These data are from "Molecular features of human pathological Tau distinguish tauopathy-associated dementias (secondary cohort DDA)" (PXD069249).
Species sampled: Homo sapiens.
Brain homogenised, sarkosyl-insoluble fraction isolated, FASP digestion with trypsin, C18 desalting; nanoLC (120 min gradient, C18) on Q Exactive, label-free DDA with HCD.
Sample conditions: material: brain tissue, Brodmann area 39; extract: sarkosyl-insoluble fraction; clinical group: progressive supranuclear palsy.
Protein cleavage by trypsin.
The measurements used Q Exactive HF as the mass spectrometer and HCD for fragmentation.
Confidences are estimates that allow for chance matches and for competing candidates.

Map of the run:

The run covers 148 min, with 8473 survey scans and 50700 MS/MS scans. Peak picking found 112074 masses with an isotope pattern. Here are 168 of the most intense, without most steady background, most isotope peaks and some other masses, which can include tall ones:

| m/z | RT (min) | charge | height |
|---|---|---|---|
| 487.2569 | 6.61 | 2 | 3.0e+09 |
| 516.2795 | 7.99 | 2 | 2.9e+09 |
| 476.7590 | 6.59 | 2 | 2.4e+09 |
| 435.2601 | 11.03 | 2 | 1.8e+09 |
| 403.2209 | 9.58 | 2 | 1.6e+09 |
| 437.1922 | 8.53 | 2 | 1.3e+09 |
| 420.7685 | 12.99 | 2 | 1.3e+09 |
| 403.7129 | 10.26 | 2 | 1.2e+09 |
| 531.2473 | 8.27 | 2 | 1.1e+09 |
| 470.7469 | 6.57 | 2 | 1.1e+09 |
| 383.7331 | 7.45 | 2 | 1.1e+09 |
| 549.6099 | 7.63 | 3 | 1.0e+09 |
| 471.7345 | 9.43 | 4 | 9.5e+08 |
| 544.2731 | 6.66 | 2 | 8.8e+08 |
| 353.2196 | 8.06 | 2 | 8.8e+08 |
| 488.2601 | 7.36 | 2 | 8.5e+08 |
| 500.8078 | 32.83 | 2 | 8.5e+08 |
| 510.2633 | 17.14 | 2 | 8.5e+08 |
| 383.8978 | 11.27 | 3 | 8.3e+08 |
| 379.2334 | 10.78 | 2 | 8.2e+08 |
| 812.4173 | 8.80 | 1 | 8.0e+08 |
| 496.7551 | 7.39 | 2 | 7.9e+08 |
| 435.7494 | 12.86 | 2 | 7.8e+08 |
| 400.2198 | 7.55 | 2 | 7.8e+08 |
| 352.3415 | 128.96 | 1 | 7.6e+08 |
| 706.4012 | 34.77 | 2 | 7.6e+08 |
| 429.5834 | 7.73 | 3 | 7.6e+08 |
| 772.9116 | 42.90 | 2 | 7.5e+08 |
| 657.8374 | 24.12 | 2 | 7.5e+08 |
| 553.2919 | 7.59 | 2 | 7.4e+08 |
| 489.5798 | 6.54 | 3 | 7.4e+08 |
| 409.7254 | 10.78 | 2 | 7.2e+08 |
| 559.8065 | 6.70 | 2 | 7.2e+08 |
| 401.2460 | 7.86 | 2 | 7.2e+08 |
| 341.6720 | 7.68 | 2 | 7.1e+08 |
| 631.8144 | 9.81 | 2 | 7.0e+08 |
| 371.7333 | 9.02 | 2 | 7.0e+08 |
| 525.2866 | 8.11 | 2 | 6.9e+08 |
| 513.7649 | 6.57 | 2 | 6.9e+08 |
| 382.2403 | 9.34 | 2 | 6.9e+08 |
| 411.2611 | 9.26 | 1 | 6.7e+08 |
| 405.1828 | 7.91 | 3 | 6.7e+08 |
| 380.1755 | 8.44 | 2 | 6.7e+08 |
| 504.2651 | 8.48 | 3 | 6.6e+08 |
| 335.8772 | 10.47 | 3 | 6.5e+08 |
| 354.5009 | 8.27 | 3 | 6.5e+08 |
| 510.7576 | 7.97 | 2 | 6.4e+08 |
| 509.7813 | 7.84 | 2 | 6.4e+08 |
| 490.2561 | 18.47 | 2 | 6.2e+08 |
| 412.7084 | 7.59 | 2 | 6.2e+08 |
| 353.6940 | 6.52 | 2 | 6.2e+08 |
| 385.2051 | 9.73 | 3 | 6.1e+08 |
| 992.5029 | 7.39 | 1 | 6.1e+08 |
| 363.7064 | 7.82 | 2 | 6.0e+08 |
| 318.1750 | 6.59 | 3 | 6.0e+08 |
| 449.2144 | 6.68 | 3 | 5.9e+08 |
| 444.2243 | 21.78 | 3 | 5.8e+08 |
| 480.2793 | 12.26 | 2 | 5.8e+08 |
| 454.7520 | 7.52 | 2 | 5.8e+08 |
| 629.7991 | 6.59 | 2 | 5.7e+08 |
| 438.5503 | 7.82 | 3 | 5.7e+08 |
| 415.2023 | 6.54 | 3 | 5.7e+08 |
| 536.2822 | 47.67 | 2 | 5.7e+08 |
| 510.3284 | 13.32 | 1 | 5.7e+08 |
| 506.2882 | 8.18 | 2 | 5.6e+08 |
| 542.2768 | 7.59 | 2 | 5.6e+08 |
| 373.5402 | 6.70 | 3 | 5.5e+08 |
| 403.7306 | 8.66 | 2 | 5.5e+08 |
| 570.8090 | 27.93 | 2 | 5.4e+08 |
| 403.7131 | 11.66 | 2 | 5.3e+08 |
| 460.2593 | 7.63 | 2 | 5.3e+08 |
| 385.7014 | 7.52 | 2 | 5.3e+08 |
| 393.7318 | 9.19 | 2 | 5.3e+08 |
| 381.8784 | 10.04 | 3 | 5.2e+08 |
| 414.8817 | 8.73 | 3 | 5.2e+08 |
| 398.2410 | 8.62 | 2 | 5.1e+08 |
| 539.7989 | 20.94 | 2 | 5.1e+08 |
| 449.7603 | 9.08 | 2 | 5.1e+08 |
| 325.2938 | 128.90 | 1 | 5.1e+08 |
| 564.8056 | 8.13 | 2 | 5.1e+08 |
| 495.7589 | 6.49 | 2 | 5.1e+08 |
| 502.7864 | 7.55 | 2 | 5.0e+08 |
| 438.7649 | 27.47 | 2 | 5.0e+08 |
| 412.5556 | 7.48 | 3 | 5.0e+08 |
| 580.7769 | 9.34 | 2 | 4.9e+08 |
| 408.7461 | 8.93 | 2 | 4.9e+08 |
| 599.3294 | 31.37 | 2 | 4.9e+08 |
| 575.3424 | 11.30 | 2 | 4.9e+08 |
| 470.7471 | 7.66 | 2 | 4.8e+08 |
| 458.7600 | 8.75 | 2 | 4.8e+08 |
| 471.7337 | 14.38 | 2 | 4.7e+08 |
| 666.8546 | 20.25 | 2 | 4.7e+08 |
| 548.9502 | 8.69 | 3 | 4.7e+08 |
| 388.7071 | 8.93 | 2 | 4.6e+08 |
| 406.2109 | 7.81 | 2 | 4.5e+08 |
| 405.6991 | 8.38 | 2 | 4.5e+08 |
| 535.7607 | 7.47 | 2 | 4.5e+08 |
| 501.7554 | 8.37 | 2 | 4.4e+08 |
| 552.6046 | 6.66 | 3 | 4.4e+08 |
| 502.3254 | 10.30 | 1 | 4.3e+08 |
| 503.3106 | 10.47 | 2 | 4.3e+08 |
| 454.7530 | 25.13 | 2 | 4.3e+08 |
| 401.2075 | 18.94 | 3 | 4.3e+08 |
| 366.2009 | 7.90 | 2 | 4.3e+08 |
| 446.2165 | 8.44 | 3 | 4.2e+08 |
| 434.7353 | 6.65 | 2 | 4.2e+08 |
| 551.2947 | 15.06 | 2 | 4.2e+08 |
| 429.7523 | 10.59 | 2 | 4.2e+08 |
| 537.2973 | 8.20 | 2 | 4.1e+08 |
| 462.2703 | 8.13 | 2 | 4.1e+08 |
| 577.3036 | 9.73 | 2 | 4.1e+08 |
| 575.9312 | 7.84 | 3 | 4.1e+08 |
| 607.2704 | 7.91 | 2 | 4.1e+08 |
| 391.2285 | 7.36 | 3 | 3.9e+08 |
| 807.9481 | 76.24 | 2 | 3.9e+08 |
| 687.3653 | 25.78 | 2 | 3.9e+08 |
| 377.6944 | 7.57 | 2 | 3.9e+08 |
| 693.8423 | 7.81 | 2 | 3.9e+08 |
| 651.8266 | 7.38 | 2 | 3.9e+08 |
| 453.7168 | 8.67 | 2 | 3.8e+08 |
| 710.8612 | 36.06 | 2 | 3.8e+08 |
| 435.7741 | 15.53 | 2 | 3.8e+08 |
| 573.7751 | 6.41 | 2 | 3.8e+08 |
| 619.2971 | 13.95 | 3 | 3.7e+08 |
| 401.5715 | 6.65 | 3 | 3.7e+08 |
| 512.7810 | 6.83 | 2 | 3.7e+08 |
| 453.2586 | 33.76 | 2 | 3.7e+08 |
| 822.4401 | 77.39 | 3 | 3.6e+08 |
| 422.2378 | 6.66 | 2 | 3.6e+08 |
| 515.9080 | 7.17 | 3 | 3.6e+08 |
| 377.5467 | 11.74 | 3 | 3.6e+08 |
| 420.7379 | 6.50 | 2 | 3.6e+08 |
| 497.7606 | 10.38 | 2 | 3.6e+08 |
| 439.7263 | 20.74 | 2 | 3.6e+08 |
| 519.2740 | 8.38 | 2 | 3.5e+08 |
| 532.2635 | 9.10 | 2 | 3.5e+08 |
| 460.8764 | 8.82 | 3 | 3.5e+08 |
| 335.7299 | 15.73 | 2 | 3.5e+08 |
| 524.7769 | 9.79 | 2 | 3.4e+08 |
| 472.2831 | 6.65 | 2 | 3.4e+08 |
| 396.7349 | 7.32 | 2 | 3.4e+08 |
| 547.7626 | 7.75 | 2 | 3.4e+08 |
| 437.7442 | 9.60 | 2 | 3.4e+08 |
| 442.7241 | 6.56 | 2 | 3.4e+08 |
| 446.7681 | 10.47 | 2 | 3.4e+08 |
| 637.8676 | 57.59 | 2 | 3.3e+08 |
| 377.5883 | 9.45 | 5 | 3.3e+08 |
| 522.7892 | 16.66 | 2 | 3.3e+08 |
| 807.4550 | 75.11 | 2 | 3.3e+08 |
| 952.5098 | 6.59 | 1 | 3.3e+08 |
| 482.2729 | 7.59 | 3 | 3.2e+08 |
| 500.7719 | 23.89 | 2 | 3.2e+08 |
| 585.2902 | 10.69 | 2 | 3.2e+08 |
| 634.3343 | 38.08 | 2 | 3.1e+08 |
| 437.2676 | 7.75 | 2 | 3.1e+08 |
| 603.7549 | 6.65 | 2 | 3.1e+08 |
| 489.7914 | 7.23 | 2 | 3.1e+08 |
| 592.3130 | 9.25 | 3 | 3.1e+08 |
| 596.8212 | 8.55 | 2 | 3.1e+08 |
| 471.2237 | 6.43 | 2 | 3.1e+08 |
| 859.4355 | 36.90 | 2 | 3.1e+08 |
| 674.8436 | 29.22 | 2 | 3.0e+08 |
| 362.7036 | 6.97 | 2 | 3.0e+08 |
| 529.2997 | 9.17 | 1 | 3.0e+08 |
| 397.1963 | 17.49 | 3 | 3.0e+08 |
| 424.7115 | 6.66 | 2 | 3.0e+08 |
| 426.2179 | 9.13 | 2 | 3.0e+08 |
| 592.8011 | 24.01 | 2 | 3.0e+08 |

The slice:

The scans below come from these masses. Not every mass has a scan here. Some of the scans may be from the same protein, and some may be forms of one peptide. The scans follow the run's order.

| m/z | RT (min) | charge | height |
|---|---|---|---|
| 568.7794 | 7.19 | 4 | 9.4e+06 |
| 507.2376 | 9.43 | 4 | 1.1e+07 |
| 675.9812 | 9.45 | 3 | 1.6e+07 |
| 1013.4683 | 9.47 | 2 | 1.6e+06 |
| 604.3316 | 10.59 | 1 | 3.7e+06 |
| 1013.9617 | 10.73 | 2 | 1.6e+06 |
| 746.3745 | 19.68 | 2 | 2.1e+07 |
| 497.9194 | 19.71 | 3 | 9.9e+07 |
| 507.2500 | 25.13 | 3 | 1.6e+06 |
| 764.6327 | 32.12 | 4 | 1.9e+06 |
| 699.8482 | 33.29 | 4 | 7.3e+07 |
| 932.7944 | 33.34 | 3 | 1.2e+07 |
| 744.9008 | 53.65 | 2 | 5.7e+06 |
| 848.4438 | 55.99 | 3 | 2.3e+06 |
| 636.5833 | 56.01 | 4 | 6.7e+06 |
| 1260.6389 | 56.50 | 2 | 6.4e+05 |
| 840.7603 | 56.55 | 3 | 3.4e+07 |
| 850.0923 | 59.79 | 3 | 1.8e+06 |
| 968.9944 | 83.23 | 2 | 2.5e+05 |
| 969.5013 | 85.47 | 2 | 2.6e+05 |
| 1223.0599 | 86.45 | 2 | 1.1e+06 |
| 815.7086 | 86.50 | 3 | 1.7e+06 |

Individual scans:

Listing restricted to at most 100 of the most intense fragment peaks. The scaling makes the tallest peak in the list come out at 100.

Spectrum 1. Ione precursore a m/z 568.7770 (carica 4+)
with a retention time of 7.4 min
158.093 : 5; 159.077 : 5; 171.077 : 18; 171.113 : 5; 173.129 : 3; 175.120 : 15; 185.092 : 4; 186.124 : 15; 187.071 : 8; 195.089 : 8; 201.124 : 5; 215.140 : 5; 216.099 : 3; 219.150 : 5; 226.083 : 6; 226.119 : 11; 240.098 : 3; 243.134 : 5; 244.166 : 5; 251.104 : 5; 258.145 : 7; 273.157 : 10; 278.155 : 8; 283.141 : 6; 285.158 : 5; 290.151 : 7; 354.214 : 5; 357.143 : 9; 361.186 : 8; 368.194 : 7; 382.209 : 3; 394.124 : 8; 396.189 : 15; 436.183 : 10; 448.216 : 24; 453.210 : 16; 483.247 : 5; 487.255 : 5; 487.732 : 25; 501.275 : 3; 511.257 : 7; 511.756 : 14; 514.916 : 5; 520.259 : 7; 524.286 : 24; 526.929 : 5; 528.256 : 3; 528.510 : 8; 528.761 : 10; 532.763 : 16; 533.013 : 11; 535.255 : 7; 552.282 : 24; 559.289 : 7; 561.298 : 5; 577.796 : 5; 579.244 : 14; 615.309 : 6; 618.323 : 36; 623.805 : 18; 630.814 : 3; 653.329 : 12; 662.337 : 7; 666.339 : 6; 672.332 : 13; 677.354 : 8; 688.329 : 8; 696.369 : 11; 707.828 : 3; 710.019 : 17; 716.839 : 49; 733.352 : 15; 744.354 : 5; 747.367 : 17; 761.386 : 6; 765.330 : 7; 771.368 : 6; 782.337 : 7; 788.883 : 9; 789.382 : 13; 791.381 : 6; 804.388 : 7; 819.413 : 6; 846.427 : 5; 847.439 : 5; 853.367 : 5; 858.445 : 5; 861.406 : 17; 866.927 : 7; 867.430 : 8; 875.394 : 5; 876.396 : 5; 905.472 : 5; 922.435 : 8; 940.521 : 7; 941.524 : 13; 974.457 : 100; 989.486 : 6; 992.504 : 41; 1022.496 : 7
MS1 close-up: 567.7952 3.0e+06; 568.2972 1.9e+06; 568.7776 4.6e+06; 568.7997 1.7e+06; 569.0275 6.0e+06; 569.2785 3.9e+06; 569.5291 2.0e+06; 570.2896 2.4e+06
First choice: not identified

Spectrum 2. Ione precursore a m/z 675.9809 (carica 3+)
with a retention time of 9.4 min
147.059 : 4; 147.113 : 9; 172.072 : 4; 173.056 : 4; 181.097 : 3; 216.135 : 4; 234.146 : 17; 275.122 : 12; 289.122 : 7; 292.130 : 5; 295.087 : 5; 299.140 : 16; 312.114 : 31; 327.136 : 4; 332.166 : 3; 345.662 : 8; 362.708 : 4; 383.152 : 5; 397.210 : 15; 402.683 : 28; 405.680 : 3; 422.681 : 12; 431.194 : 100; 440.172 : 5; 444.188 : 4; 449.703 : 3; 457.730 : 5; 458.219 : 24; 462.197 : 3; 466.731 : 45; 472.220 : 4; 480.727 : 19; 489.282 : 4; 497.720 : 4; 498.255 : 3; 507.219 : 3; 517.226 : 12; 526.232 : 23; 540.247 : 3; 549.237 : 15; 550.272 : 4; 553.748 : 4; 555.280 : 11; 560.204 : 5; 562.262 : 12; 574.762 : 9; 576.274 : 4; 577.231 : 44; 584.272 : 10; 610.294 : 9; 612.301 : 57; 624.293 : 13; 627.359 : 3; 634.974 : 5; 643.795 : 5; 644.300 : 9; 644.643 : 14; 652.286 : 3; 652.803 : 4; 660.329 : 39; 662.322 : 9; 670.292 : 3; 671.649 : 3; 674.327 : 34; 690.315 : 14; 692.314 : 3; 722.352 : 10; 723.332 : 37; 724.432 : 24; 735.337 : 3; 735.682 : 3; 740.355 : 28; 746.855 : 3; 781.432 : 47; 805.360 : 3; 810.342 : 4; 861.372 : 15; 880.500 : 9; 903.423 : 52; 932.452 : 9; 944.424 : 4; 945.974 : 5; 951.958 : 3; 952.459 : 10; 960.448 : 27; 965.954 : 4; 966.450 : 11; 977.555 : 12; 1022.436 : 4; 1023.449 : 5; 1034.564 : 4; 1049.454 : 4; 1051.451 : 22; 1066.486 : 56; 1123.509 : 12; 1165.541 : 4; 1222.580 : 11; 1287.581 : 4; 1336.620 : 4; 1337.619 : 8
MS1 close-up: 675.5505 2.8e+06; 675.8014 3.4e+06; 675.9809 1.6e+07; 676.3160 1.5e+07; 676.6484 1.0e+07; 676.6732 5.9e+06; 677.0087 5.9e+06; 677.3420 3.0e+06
First choice: C(pam)HAGHLNGVYYQGGTYSK, secure, 99%
Peak labels: y1 +K = 147.113, y2 +S = 234.146, y3 +Y = 397.210, y4 +T = 498.255, y5 +G = 555.280, y6 +G = 612.301, y7 +Q = 740.355, y8 +Y = 903.423, y9 +Y = 1066.486, y10 +V = 1165.541, y11 +G = 1222.580, y12 +N = 1336.620, b2 +C(pam)H = 312.114, b3 +A = 383.152, b4 +G = 440.172, b5 +H = 577.231, b5^2 = 289.122, b6 +L = 690.315, b6^2 = 345.662, b7^2 +N = 402.683, b8 +G = 861.372, b8^2 = 431.194, b9 +V = 960.448, b9^2 = 480.727, b10 +Y = 1123.509, b10^2 = 562.262, b11^2 +Y = 643.795, y2-18 = 216.135, y7-18 = 722.352, y7-17 = 723.332, y9-17 = 1049.454, y10-17^2 = 574.762, b8-17^2 = 422.681, b9-17^2 = 472.220, b10-17^2 = 553.748, a1 = 147.059, a5 = 549.237, a6 = 662.322, a9 = 932.452, internal NG = 172.072, internal YQ = 292.130, internal YY-28 = 299.140, internal YY = 327.136

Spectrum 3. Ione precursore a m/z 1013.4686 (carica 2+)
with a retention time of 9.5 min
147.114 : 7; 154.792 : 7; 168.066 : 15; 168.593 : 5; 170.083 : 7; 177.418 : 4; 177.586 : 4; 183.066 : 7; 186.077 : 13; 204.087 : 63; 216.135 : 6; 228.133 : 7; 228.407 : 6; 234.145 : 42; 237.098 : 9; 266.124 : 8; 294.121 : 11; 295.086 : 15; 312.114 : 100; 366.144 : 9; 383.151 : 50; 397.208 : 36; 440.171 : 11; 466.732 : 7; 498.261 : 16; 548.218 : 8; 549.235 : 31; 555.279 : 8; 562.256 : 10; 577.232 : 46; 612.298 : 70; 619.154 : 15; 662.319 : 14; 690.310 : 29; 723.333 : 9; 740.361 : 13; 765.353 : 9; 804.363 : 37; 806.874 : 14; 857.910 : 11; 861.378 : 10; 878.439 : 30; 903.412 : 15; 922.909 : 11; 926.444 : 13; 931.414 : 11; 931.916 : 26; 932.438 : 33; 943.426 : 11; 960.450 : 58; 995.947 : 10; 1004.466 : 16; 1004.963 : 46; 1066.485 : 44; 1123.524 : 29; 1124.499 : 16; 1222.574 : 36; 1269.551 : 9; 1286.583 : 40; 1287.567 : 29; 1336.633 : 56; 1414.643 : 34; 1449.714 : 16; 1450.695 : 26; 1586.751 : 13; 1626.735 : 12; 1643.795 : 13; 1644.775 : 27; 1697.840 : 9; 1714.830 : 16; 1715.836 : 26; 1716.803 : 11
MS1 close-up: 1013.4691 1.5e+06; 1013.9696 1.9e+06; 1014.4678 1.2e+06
Same neutral mass as scan 2, at another charge and at about the same time. Recurring here: that scan's y4, y5, y6, y7, y8, y9, y11 and y12.
First choice: C(pam)HAGHLNGVYYQGGTYSK, secure, 99%
Peak labels: y1 +K = 147.114, y2 +S = 234.145, y3 +Y = 397.208, y4 +T = 498.261, y5 +G = 555.279, y6 +G = 612.298, y7 +Q = 740.361, y8 +Y = 903.412, y9 +Y = 1066.485, y11 +GV = 1222.574, y12 +N = 1336.633, y13 +L = 1449.714, y14 +H = 1586.751, y15 +G = 1643.795, y16 +A = 1714.830, y16^2 = 857.910, y17^2 +H = 926.444, b2 +C(pam)H = 312.114, b3 +A = 383.151, b4 +G = 440.171, b5 +H = 577.232, b6 +L = 690.310, b7 +N = 804.363, b8 +G = 861.378, b9 +V = 960.450, b10 +Y = 1123.524, b10^2 = 562.256, b11 +Y = 1286.583, b12 +Q = 1414.643, y2-18 = 216.135, y7-17 = 723.333, y15-17 = 1626.735, b9-17 = 943.426, b11-17 = 1269.551, b17-18^2 = 931.414, b17-17^2 = 931.916, a5 = 549.235, a6 = 662.319, precursor-18^2 = 1004.466, precursor-17^2 = 1004.963, internal LN = 228.133, internal HAG = 266.124, y16 M+1 = 1715.836

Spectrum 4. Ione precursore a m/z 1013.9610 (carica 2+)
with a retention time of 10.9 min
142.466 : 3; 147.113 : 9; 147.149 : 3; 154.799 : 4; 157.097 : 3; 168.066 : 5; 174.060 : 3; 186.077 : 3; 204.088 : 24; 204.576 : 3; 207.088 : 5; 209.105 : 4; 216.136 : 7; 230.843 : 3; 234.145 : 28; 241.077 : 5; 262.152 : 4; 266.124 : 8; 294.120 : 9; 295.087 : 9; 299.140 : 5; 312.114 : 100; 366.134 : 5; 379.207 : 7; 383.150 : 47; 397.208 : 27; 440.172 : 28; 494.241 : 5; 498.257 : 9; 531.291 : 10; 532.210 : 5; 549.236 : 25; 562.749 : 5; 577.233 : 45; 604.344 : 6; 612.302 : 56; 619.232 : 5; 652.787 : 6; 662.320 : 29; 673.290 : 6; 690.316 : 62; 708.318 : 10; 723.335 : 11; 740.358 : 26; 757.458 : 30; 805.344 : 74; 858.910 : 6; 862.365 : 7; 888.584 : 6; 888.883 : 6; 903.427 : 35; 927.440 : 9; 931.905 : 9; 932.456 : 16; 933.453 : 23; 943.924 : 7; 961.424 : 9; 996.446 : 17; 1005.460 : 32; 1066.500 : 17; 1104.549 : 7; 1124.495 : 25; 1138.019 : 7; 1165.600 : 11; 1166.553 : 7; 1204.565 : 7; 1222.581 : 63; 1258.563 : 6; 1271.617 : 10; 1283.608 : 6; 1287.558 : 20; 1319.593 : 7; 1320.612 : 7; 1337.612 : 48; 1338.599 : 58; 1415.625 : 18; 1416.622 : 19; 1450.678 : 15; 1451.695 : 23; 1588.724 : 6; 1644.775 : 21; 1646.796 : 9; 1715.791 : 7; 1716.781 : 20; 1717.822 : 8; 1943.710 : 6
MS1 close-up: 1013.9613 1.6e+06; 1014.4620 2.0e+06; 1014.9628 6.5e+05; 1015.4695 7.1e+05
Compared with scan 3, the neutral mass is about 0.98 Da heavier. Recurring here: scan 3's y2, y3, y4, y6, y7, y8, y9 and y11. Shifted by that mass, divided by the ion's charge: scan 3's b7 to 805.344, b8 to 862.365, b9 to 961.424, b10 to 1124.495, b10^2 to 562.749.
First choice: C(pam)HAGHLN(deam)GVYYQGGTYSK, secure, 99%
Peak labels: y1 +K = 147.113, y2 +S = 234.145, y3 +Y = 397.208, y4 +T = 498.257, y6 +GG = 612.302, y7 +Q = 740.358, y8 +Y = 903.427, y9 +Y = 1066.500, y11 +GV = 1222.581, y12 +N(deam) = 1337.612, y13 +L = 1450.678, y15 +GH = 1644.775, y16 +A = 1715.791, b2 +C(pam)H = 312.114, b3 +A = 383.150, b4 +G = 440.172, b5 +H = 577.233, b6 +L = 690.316, b7 +N(deam) = 805.344, b8 +G = 862.365, b9 +V = 961.424, b10 +Y = 1124.495, b10^2 = 562.749, b11 +Y = 1287.558, b12 +Q = 1415.625, b12^2 = 708.318, y2-18 = 216.136, y7-17 = 723.335, y11-18 = 1204.565, y12-18 = 1319.593, b16-17^2 = 888.883, b17-18^2 = 931.905, a5 = 549.236, a6 = 662.320, precursor-17^2 = 1005.460, internal GV = 157.097, internal HA = 209.105, internal HAG = 266.124, internal AGHL = 379.207, b12 M+1 = 1416.622

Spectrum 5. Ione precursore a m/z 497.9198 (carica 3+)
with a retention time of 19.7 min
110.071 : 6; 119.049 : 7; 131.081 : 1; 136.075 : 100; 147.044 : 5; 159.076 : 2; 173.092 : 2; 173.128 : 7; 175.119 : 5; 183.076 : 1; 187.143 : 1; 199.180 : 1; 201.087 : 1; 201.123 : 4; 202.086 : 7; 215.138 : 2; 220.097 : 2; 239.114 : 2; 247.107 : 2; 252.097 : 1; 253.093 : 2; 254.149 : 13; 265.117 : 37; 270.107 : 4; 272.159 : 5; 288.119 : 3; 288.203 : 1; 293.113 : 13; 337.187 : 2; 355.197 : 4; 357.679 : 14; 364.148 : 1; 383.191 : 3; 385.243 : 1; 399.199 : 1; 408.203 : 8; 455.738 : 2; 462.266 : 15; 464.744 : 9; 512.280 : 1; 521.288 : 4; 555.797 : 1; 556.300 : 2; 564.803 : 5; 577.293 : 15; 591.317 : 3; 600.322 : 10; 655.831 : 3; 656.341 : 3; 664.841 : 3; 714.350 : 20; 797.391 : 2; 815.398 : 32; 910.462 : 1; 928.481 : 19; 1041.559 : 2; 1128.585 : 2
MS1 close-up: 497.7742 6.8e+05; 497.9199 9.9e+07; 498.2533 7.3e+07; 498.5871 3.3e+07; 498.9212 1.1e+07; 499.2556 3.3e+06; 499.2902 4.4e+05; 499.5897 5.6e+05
First choice: YEASILTHDSSIR, secure, 99%
Peak labels: y1 +R = 175.119, y2 +I = 288.203, y4 +SS = 462.266, y5 +D = 577.293, y6 +H = 714.350, y6^2 = 357.679, y7 +T = 815.398, y7^2 = 408.203, y8 +L = 928.481, y8^2 = 464.744, y9 +I = 1041.559, y9^2 = 521.288, y10^2 +S = 564.803, y11^2 +A = 600.322, y12^2 +E = 664.841, b2 +YE = 293.113, b3 +A = 364.148, y7-18 = 797.391, y7-18^2 = 399.199, y8-18^2 = 455.738, y9-18^2 = 512.280, y10-18^2 = 555.797, y11-18^2 = 591.317, y12-18^2 = 655.831, a2 = 265.117, internal AS-28 = 131.081, internal AS = 159.076, internal EA-28 = 173.092, internal SI-28 = 173.128, internal EA-18 = 183.076, internal LT-28 = 187.143, internal EA = 201.087, internal SI = 201.123, internal LT = 215.138, internal TH = 239.114, internal HD = 253.093, internal ASI-18 = 254.149, internal EAS-18 = 270.107, internal ASI = 272.159, internal EAS = 288.119, internal ASIL = 385.243, immonium H = 110.071, immonium Y = 136.075, y10-18^2 M+1 = 556.300

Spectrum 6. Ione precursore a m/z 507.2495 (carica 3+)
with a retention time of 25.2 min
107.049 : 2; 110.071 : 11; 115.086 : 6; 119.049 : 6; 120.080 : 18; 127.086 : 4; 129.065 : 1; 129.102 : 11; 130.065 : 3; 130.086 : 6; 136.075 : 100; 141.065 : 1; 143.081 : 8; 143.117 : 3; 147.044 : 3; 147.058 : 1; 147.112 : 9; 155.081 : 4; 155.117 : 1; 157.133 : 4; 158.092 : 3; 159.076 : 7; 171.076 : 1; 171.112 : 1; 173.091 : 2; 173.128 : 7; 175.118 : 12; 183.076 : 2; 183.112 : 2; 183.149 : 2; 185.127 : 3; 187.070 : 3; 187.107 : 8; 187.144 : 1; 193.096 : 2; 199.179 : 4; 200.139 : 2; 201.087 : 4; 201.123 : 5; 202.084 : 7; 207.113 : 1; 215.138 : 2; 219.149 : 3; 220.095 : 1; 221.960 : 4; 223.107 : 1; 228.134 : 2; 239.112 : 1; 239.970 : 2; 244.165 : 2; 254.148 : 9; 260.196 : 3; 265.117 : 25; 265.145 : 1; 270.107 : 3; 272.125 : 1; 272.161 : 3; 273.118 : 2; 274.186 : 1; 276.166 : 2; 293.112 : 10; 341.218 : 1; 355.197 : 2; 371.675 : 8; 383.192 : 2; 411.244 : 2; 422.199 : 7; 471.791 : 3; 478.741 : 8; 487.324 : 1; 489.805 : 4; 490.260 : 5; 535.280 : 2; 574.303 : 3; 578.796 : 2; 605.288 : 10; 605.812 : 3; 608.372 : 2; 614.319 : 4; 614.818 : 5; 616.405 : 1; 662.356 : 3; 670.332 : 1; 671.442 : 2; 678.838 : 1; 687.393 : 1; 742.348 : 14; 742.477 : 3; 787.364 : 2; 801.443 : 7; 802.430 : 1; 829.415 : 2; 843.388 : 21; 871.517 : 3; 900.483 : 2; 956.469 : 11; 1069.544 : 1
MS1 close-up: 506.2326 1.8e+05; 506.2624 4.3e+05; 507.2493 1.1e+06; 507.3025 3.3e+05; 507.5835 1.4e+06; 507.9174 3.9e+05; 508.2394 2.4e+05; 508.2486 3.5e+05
First choice: YEASILTHDS(fo)SIR, uncertain, 45%; else YEASILTHDSS(fo)IR, uncertain, 45%
These differ only in where the modification sits.
Peak labels, taking the likeliest candidate: y1 +R = 175.118, y4 +S(fo)SI = 490.260, y5 +D = 605.288, y6 +H = 742.348, y6^2 = 371.675, y7 +T = 843.388, y7^2 = 422.199, y8 +L = 956.469, y8^2 = 478.741, y9 +I = 1069.544, y9^2 = 535.280, y10^2 +S = 578.796, y11^2 +A = 614.319, y12^2 +E = 678.838, b2 +YE = 293.112, y1-17 = 158.092, y11-17^2 = 605.812, y12-17^2 = 670.332, a2 = 265.117, internal AS-18 = 141.065, internal AS = 159.076, internal EA-28 = 173.091, internal SI-28 = 173.128, internal EA-18 = 183.076, internal SI-18 = 183.112, internal LT-28 = 187.144, internal EA = 201.087, internal SI = 201.123, internal LT = 215.138, internal TH = 239.112, internal ASI-18 = 254.148, internal ASI = 272.161, immonium H = 110.071, immonium Y = 136.075, y11^2 M+1 = 614.818

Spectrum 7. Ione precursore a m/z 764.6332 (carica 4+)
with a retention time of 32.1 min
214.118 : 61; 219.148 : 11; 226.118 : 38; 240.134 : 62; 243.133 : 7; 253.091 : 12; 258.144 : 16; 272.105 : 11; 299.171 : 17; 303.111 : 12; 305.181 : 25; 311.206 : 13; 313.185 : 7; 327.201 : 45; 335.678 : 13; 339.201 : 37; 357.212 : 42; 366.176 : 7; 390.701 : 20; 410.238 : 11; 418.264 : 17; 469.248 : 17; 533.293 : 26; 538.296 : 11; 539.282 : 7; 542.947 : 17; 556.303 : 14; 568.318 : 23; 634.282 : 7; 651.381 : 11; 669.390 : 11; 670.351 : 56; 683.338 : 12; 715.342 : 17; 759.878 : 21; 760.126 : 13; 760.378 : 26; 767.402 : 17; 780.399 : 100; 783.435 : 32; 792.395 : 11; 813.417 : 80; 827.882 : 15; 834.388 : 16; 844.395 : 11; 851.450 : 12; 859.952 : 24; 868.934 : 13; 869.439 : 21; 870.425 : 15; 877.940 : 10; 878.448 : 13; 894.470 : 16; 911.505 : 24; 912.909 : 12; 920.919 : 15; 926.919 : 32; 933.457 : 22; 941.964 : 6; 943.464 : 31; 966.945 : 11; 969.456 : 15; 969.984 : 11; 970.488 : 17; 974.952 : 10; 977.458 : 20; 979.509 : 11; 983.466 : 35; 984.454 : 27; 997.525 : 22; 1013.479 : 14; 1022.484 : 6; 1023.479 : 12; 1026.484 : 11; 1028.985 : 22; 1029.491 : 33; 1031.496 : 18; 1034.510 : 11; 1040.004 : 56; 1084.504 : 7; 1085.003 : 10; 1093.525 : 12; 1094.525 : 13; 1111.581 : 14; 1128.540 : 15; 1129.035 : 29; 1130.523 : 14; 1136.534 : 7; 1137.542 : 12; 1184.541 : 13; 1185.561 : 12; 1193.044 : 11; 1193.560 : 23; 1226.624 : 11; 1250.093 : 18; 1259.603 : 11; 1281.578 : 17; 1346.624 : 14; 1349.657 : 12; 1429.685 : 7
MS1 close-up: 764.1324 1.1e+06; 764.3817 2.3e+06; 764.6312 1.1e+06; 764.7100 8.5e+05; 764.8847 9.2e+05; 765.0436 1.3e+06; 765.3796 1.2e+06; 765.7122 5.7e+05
First choice: EKVAQLEAQC(pam)QEPC(pam)KDTVQIHDITGK at M+2, secure, 99%
Peak labels: y3 +TGK = 305.181, y4 +I = 418.264, y5 +D = 533.293, y6 +H = 670.351, y6^2 = 335.678, y7 +I = 783.435, y8 +Q = 911.505, y11 +DTV = 1226.624, y14^2 +PC(pam)K = 813.417, y15^2 +E = 877.940, y16^2 +Q = 941.964, y17^2 +C(pam) = 1028.985, y19^2 +AQ = 1128.540, y20^2 +E = 1193.044, b2 +EK = 258.144, b3 +V = 357.212, b5 +AQ = 556.303, b6 +L = 669.390, b9 +EAQ = 997.525, b17^2 = 1022.484, y8-17 = 894.470, y15-18^2 = 868.934, y15-17^2 = 869.439, y16-17^2 = 933.457, y18-17^2 = 1084.504, y20-17^2 = 1184.541, b2-18 = 240.134, b3-18 = 339.201, b4-18 = 410.238, b5-18 = 538.296, b5-17 = 539.282, b6-18 = 651.381, b8-18 = 851.450, b9-18 = 979.509, b17-18^2 = 1013.479, precursor-17^4 = 759.878, internal VAQ = 299.171, internal AQL = 313.185, internal IHD = 366.176, internal PC(pam)KDTV = 715.342, precursor-17^4 M+1 = 760.126, precursor-17^4 M+2 = 760.378, y15^2 M+1 = 878.448, y17^2 M+1 = 1029.491, y18-17^2 M+1 = 1085.003, y19^2 M+1 = 1129.035

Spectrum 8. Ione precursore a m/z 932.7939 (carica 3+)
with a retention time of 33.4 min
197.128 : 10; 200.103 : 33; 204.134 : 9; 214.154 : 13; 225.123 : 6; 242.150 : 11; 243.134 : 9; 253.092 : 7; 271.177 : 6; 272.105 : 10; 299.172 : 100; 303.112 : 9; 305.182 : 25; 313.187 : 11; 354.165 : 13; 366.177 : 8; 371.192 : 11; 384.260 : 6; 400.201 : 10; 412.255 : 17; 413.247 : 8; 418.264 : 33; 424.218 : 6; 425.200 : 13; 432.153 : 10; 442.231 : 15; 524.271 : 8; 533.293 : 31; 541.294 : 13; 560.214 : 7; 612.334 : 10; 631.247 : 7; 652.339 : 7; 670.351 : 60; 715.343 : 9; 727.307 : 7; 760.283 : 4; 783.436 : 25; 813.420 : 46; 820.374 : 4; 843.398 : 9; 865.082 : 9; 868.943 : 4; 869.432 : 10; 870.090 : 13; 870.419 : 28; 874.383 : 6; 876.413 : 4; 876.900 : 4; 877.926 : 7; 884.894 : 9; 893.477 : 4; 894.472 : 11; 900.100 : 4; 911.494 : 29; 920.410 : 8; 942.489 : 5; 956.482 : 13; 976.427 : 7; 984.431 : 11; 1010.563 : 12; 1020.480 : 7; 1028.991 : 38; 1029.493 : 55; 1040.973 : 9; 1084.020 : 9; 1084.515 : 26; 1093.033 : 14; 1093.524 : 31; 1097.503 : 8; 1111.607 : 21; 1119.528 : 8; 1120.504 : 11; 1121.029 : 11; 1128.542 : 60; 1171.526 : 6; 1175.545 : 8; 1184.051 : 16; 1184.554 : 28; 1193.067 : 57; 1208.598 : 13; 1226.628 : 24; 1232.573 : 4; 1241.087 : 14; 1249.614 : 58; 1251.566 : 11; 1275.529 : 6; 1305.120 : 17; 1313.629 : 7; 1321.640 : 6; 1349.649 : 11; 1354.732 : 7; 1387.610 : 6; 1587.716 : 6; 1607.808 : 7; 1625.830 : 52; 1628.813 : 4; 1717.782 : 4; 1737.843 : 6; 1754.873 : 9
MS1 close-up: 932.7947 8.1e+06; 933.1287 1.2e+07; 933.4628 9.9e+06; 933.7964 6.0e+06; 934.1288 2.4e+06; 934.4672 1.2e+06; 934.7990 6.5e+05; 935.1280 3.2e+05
First choice: VAQLEAQC(pam)QEPC(pam)KDTVQIHDITGK, secure, 99%
Peak labels: y2 +GK = 204.134, y3 +T = 305.182, y4 +I = 418.264, y5 +D = 533.293, y6 +H = 670.351, y7 +I = 783.436, y8 +Q = 911.494, y9 +V = 1010.563, y10 +T = 1111.607, y11 +D = 1226.628, y12 +K = 1354.732, y14 +PC(pam) = 1625.830, y14^2 = 813.420, y15 +E = 1754.873, y17^2 +C(pam)Q = 1028.991, y19^2 +AQ = 1128.542, y20^2 +E = 1193.067, y21^2 +L = 1249.614, y22^2 +Q = 1313.629, b3 +VAQ = 299.172, b4 +L = 412.255, b5 +E = 541.294, b6 +A = 612.334, y6-18 = 652.339, y8-18 = 893.477, y8-17 = 894.472, y14-18 = 1607.808, y15-17 = 1737.843, y15-18^2 = 868.943, y15-17^2 = 869.432, y17-17^2 = 1020.480, y18-18^2 = 1084.020, y18-17^2 = 1084.515, y19-18^2 = 1119.528, y20-18^2 = 1184.051, y20-17^2 = 1184.554, y21-17^2 = 1241.087, y22-17^2 = 1305.120, b5-17 = 524.271, b11-17 = 1251.566, b15-18^2 = 884.894, a3 = 271.177, a4 = 384.260, internal AQ = 200.103, internal QL-28 = 214.154, internal LE-18 = 225.123, internal QL = 242.150, internal LE = 243.134, internal HD = 253.092, internal PC(pam) = 272.105, internal QC(pam) = 303.112, internal AQL = 313.187, internal IHD = 366.177, internal QLE = 371.192, internal PC(pam)K = 400.201, internal C(pam)QE = 432.153, internal AQLE = 442.231, internal QC(pam)QE = 560.214, internal PC(pam)KDTV = 715.343, y17^2 M+1 = 1029.493

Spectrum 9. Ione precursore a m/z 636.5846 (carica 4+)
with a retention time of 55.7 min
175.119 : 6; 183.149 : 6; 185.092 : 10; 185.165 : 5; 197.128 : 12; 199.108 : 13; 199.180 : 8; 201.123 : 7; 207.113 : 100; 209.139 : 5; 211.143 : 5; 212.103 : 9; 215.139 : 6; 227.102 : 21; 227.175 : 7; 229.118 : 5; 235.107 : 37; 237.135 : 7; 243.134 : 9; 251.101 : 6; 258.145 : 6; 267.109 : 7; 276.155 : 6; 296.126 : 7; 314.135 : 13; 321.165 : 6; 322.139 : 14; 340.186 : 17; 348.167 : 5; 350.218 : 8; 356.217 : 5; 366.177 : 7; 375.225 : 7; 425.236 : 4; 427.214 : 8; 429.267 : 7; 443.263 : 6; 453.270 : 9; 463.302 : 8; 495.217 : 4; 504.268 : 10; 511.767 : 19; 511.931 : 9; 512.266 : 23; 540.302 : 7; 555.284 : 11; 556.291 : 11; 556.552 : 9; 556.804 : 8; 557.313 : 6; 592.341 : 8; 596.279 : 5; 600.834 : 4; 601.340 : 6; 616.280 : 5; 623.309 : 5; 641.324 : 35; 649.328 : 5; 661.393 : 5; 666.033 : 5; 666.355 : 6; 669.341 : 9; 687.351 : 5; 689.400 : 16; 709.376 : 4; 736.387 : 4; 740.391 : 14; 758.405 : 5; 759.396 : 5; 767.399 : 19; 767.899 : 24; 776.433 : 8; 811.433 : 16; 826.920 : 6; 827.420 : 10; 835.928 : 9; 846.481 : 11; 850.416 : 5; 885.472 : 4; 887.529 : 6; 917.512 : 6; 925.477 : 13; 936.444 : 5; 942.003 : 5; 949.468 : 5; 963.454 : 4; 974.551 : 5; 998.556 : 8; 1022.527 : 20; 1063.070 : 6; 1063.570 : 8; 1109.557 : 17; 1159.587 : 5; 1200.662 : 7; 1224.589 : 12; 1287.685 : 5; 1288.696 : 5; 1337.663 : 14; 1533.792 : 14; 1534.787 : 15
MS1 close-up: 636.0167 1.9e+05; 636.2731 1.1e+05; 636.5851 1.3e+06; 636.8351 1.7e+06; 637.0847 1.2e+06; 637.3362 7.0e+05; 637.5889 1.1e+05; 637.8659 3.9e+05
First choice: AYSPELIVHPVLDSPNAVHEVEK, secure, 99%
Peak labels: y2 +EK = 276.155, y3 +V = 375.225, y4 +E = 504.268, y5 +H = 641.324, y5^2 = 321.165, y6 +V = 740.391, y7 +A = 811.433, y8 +N = 925.477, y9 +P = 1022.527, y9^2 = 511.767, y10 +S = 1109.557, y10^2 = 555.284, y11 +D = 1224.589, y12 +L = 1337.663, y12^2 = 669.341, y14 +PV = 1533.792, y14^2 = 767.399, y14^3 = 511.931, y15^2 +H = 835.928, y16^2 +V = 885.472, y17^2 +I = 942.003, y18^2 +L = 998.556, y18^3 = 666.033, y19^2 +E = 1063.070, b2 +AY = 235.107, b3 +S = 322.139, y2-18 = 258.145, y5-18 = 623.309, y14-18^2 = 758.405, y15-18^2 = 826.920, y15-17^2 = 827.420, a2 = 207.113, internal SP = 185.092, internal PV = 197.128, internal PE-28 = 199.108, internal LI-28 = 199.180, internal LD-28 = 201.123, internal VH-28 = 209.139, internal PN = 212.103, internal EL-28 = 215.139, internal PE = 227.102, internal LI = 227.175, internal LD = 229.118, internal VH = 237.135, internal EL = 243.134, internal YS = 251.101, internal HE = 267.109, internal SPE-18 = 296.126, internal SPE = 314.135, internal PEL = 340.186, internal VHE-18 = 348.167, internal IVH = 350.218, internal ELI = 356.217, internal VHE = 366.177, internal PVLD = 425.236, internal PELI = 453.270, internal LIVH = 463.302, internal HEVE = 495.217, internal PELIVH = 689.400, y9^2 M+1 = 512.266, y14^2 M+1 = 767.899, y19^2 M+1 = 1063.570, y14 M+1 = 1534.787

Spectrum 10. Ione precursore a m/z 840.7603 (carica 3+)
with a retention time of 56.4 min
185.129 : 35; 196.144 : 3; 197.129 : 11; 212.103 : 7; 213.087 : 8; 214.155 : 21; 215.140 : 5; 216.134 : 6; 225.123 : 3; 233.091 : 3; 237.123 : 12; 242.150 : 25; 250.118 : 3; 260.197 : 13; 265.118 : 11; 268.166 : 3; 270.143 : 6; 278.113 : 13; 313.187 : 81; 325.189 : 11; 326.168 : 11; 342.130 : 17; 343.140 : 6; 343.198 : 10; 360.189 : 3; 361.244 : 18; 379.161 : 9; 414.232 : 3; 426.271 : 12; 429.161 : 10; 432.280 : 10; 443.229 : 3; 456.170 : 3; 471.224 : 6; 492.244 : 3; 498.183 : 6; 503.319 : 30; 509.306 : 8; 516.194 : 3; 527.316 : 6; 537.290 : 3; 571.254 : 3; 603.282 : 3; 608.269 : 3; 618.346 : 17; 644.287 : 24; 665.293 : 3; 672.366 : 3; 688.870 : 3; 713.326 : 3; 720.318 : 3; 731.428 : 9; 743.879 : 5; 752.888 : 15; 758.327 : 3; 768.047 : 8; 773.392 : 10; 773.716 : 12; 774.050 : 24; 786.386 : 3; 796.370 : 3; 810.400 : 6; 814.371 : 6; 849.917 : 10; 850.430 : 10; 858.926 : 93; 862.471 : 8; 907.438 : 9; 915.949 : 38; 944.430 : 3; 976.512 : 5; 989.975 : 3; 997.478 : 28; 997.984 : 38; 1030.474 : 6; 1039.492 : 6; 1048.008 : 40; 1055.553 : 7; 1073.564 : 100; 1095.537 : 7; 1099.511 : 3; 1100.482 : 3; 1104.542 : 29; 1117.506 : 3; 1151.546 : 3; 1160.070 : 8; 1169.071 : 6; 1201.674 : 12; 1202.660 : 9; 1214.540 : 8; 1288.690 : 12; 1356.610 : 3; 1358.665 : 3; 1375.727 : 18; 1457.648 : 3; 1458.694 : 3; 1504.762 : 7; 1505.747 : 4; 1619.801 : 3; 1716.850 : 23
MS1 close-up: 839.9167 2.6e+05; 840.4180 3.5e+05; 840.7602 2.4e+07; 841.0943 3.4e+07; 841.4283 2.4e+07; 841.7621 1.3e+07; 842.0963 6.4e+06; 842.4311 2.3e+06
First choice: AIQLTYNPDESSKPNMIDAATLK, secure, 99%
Peak labels: y2 +LK = 260.197, y3 +T = 361.244, y4 +A = 432.280, y5 +A = 503.319, y6 +D = 618.346, y7 +I = 731.428, y8 +M = 862.471, y9 +N = 976.512, y10 +P = 1073.564, y10^2 = 537.290, y12 +SK = 1288.690, y13 +S = 1375.727, y14 +E = 1504.762, y14^2 = 752.888, y15 +D = 1619.801, y15^2 = 810.400, y16 +P = 1716.850, y16^2 = 858.926, y17^2 +N = 915.949, y18^2 +Y = 997.478, y19^2 +T = 1048.008, y20^2 +L = 1104.542, b2 +AI = 185.129, b3 +Q = 313.187, b4 +L = 426.271, b5 +T = 527.316, y10-18 = 1055.553, y14-18^2 = 743.879, y16-18^2 = 849.917, y17-17^2 = 907.438, y19-17^2 = 1039.492, y20-18^2 = 1095.537, y21-17^2 = 1160.070, b5-18 = 509.306, b6-18 = 672.366, internal LT-18 = 197.129, internal NP = 212.103, internal PD = 213.087, internal IQ-28 = 214.155, internal LT = 215.140, internal SK = 216.134, internal TY-28 = 237.123, internal IQ = 242.150, internal YN-28 = 250.118, internal TY = 265.118, internal YN = 278.113, internal QLT-18 = 325.189, internal PDE = 342.130, internal QLT = 343.198, internal TYN = 379.161, internal PDES = 429.161, internal NPDE = 456.170, internal LTYN = 492.244, internal PDESS = 516.194, internal PNMID = 571.254, internal PDESSK = 644.287, y18^2 M+1 = 997.984

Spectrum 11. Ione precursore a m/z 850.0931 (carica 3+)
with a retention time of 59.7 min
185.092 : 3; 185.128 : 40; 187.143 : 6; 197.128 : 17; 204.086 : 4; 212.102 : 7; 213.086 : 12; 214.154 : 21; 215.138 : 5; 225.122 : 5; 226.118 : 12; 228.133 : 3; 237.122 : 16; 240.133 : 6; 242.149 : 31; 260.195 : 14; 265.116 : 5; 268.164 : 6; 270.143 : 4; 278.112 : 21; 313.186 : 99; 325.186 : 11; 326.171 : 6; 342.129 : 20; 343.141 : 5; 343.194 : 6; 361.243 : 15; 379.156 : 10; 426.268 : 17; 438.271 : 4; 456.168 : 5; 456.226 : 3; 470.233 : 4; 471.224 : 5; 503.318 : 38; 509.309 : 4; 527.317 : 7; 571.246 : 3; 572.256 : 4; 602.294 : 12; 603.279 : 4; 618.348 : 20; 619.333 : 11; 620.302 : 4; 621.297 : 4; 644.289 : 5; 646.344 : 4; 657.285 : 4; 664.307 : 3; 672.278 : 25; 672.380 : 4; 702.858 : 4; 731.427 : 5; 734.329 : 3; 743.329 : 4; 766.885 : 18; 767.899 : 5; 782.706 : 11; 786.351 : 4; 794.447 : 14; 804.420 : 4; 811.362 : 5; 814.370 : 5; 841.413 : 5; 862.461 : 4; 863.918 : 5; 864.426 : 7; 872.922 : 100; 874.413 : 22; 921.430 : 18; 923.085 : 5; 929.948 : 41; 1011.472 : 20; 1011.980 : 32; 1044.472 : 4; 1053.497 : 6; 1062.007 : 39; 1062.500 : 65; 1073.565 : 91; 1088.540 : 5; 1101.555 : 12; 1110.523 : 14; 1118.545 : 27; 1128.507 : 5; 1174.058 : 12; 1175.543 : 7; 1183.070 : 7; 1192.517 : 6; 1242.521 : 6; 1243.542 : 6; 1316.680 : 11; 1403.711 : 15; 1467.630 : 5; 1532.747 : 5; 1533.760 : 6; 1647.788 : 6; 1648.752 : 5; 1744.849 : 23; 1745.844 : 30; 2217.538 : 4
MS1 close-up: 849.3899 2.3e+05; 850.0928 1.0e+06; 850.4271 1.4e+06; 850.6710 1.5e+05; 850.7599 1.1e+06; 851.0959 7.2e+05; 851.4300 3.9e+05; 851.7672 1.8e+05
Relative to scan 10, this peptide measures about 28.00 Da heavier. Recurring here: scan 10's b5, y2, y3, y5, y6, y7, y8 and y10. Shifted by that mass, divided by the ion's charge: that scan's y12 to 1316.680, y13 to 1403.711, y14 to 1532.747, y14^2 to 766.885, y15 to 1647.788.
First choice: AIQLTYNPDESS(fo)KPNMIDAATLK, favoured, 80%; else AIQLTYNPDES(fo)SKPNMIDAATLK, outside chance, 5%
These differ only in where the modification sits.
Peak labels, taking the likeliest candidate: y2 +LK = 260.195, y3 +T = 361.243, y5 +AA = 503.318, y6 +D = 618.348, y7 +I = 731.427, y8 +M = 862.461, y10 +PN = 1073.565, y12 +S(fo)K = 1316.680, y13 +S = 1403.711, y14 +E = 1532.747, y14^2 = 766.885, y15 +D = 1647.788, y16 +P = 1744.849, y16^2 = 872.922, y17^2 +N = 929.948, y18^2 +Y = 1011.472, y19^2 +T = 1062.007, y20^2 +L = 1118.545, b2 +AI = 185.128, b3 +Q = 313.186, b4 +L = 426.268, b5 +T = 527.317, b7 +YN = 804.420, y16-18^2 = 863.918, y17-17^2 = 921.430, y19-17^2 = 1053.497, y21-17^2 = 1174.058, b5-18 = 509.309, b6-18 = 672.380, b10-17 = 1128.507, internal PD-28 = 185.092, internal LT-28 = 187.143, internal LT-18 = 197.128, internal NP = 212.102, internal PD = 213.086, internal IQ-28 = 214.154, internal LT = 215.138, internal TY-28 = 237.122, internal IQ = 242.149, internal TY = 265.116, internal YN = 278.112, internal QLT-18 = 325.186, internal PDE = 342.129, internal PNM = 343.141, internal QLT = 343.194, internal NPDE = 456.168, internal PNMI = 456.226, internal PDESS(fo)K = 672.278, y16-18^2 M+1 = 864.426, y18^2 M+1 = 1011.980, y19^2 M+1 = 1062.500, y14 M+1 = 1533.760, y16 M+1 = 1745.844

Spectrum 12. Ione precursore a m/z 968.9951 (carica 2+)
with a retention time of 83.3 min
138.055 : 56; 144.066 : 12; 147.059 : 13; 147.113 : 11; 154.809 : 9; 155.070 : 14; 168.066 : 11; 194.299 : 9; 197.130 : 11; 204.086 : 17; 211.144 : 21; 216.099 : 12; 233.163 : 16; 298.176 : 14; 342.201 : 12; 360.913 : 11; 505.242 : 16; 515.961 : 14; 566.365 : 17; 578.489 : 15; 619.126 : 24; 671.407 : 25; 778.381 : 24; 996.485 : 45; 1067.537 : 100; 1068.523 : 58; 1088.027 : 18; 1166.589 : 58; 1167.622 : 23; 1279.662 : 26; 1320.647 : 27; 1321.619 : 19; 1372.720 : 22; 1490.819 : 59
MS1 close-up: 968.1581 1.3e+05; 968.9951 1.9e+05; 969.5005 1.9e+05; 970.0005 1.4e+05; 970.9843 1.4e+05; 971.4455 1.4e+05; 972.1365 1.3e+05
First choice: TN(deam)GSSPLLVAAFGAC(pam)SLTR, probable, 85%
Peak labels: y7 = 778.381, y9 +AF = 996.485, y11 +VA = 1166.589, y12 +L = 1279.662, internal SPL = 298.176

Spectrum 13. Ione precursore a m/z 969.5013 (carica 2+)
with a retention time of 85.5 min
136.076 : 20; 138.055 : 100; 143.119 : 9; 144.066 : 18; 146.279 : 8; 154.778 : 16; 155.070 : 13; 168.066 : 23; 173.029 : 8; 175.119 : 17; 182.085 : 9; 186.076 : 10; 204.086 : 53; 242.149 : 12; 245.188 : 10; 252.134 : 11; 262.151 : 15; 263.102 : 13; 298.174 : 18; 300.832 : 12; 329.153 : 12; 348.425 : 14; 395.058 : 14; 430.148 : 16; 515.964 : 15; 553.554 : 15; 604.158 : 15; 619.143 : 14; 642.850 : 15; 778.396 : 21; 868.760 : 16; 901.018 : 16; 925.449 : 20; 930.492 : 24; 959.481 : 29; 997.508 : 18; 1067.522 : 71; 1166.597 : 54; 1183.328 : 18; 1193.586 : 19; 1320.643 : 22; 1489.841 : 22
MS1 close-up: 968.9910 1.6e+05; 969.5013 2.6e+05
First choice: TN(deam)GSSPLLVAAFGAC(pam)SLTR at M+1, favoured, 65%; else TNGSSPLLVAAFGAC(pam)SLTR at M+2, outside chance, 15%
Either deamidation, or the instrument picked a heavier isotope.
Peak labels, taking the likeliest candidate: y1 +R = 175.119, y7 = 778.396, y8 +F = 925.449, y10 +AA = 1067.522, y11 +V = 1166.597, y14 +PLL = 1489.841, internal VAA = 242.149, internal SPL = 298.174

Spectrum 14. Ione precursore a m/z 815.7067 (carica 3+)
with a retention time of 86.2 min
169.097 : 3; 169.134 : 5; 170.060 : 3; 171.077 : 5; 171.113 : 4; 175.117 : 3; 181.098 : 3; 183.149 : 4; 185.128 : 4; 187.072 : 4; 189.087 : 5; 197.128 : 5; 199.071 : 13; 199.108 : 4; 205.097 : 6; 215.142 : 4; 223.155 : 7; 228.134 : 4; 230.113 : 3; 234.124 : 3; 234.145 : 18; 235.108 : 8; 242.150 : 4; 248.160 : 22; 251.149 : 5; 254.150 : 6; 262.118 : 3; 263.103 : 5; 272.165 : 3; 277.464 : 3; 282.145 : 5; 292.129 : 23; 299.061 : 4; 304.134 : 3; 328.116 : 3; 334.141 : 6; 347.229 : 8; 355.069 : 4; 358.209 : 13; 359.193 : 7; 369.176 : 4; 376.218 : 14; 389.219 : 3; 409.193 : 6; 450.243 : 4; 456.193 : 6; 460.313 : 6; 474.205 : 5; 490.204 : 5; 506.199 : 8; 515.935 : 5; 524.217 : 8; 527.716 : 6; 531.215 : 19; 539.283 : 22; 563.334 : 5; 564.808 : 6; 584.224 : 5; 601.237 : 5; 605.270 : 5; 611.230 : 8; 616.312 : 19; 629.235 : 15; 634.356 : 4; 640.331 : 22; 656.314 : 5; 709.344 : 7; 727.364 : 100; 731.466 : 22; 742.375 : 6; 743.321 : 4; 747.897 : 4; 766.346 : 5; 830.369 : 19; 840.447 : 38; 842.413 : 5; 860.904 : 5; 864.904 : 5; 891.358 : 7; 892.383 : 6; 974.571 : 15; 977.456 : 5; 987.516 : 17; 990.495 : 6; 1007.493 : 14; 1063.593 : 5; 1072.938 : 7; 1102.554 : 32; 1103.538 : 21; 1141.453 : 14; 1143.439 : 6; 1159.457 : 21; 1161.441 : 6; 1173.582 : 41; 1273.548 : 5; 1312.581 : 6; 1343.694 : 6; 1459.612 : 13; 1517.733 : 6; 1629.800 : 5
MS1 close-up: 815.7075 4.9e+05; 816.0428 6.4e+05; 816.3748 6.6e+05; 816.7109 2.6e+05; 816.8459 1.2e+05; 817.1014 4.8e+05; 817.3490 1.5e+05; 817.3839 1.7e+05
First choice: FGSYC(pam)PTTC(pam)GIADFLSTYQTK, secure, 99%
Peak labels: y2 +TK = 248.160, y3 +Q = 376.218, y4 +Y = 539.283, y5 +T = 640.331, y6 +S = 727.364, y7 +L = 840.447, y8 +F = 987.516, y9 +D = 1102.554, y10 +A = 1173.582, y12 +GI = 1343.694, y13 +C(pam) = 1517.733, b2 +FG = 205.097, b3 +S = 292.129, b5 +YC(pam) = 629.235, b10 = 1159.457, y3-18 = 358.209, y3-17 = 359.193, b5-18 = 611.230, b10-18 = 1141.453, internal ST-18 = 171.077, internal GI = 171.113, internal PT-18 = 181.098, internal IA = 185.128, internal AD = 187.072, internal ST = 189.087, internal PT = 199.108, internal QT = 230.113, internal DF-28 = 235.108, internal GIA = 242.150, internal DF = 263.103, internal ADF = 334.141, internal C(pam)PTT = 474.205

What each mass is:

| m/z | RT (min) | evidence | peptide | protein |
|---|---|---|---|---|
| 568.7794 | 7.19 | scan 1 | unlabelled | - |
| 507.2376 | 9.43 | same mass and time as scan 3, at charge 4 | C(pam)HAGHLNGVYYQGGTYSK | FGG |
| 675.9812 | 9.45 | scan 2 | C(pam)HAGHLNGVYYQGGTYSK | FGG |
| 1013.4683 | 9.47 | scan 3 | C(pam)HAGHLNGVYYQGGTYSK | FGG |
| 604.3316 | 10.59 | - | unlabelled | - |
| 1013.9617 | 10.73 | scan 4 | C(pam)HAGHLN(deam)GVYYQGGTYSK | FGG |
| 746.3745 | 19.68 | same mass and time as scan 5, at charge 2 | YEASILTHDSSIR | FGG |
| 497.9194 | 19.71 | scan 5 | YEASILTHDSSIR | FGG |
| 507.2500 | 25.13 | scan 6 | YEASILTHDS(fo)SIR (site uncertain) | FGG |
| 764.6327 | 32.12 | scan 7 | EKVAQLEAQC(pam)QEPC(pam)KDTVQIHDITGK at M+2 | FGG |
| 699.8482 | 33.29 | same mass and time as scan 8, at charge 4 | VAQLEAQC(pam)QEPC(pam)KDTVQIHDITGK | FGG |
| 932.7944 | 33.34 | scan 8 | VAQLEAQC(pam)QEPC(pam)KDTVQIHDITGK | FGG |
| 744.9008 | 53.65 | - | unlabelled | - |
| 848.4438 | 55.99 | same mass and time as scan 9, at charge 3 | AYSPELIVHPVLDSPNAVHEVEK | NAXD |
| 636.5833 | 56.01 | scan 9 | AYSPELIVHPVLDSPNAVHEVEK | NAXD |
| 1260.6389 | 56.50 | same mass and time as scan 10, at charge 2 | AIQLTYNPDESSKPNMIDAATLK | FGG |
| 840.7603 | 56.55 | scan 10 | AIQLTYNPDESSKPNMIDAATLK | FGG |
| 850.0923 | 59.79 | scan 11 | AIQLTYNPDESS(fo)KPNMIDAATLK (site uncertain) | FGG |
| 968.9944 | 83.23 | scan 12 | TN(deam)GSSPLLVAAFGAC(pam)SLTR | NAXD |
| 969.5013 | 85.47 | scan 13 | TN(deam)GSSPLLVAAFGAC(pam)SLTR at M+1 (uncertain) | NAXD, if the peptide is right |
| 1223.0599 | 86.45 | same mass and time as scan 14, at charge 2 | FGSYC(pam)PTTC(pam)GIADFLSTYQTK | FGG |
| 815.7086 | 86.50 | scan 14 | FGSYC(pam)PTTC(pam)GIADFLSTYQTK | FGG |

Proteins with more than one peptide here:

- Scans 2, 3, 4, 5, 6, 7, 8, 10, 11 and 14: 6 peptides of Fibrinogen gamma chain (FGG, P02679). These scans cover residues 41-61, 89-111, 122-134, 152-177 and 365-382 of its 453 residues.
- Scans 9 and 12: 2 peptides of ATP-dependent (S)-NAD(P)H-hydrate dehydratase (NAXD, Q8IW45). These scans cover residues 118-140 and 296-314 of its 347 residues. Scan 13 may belong here too.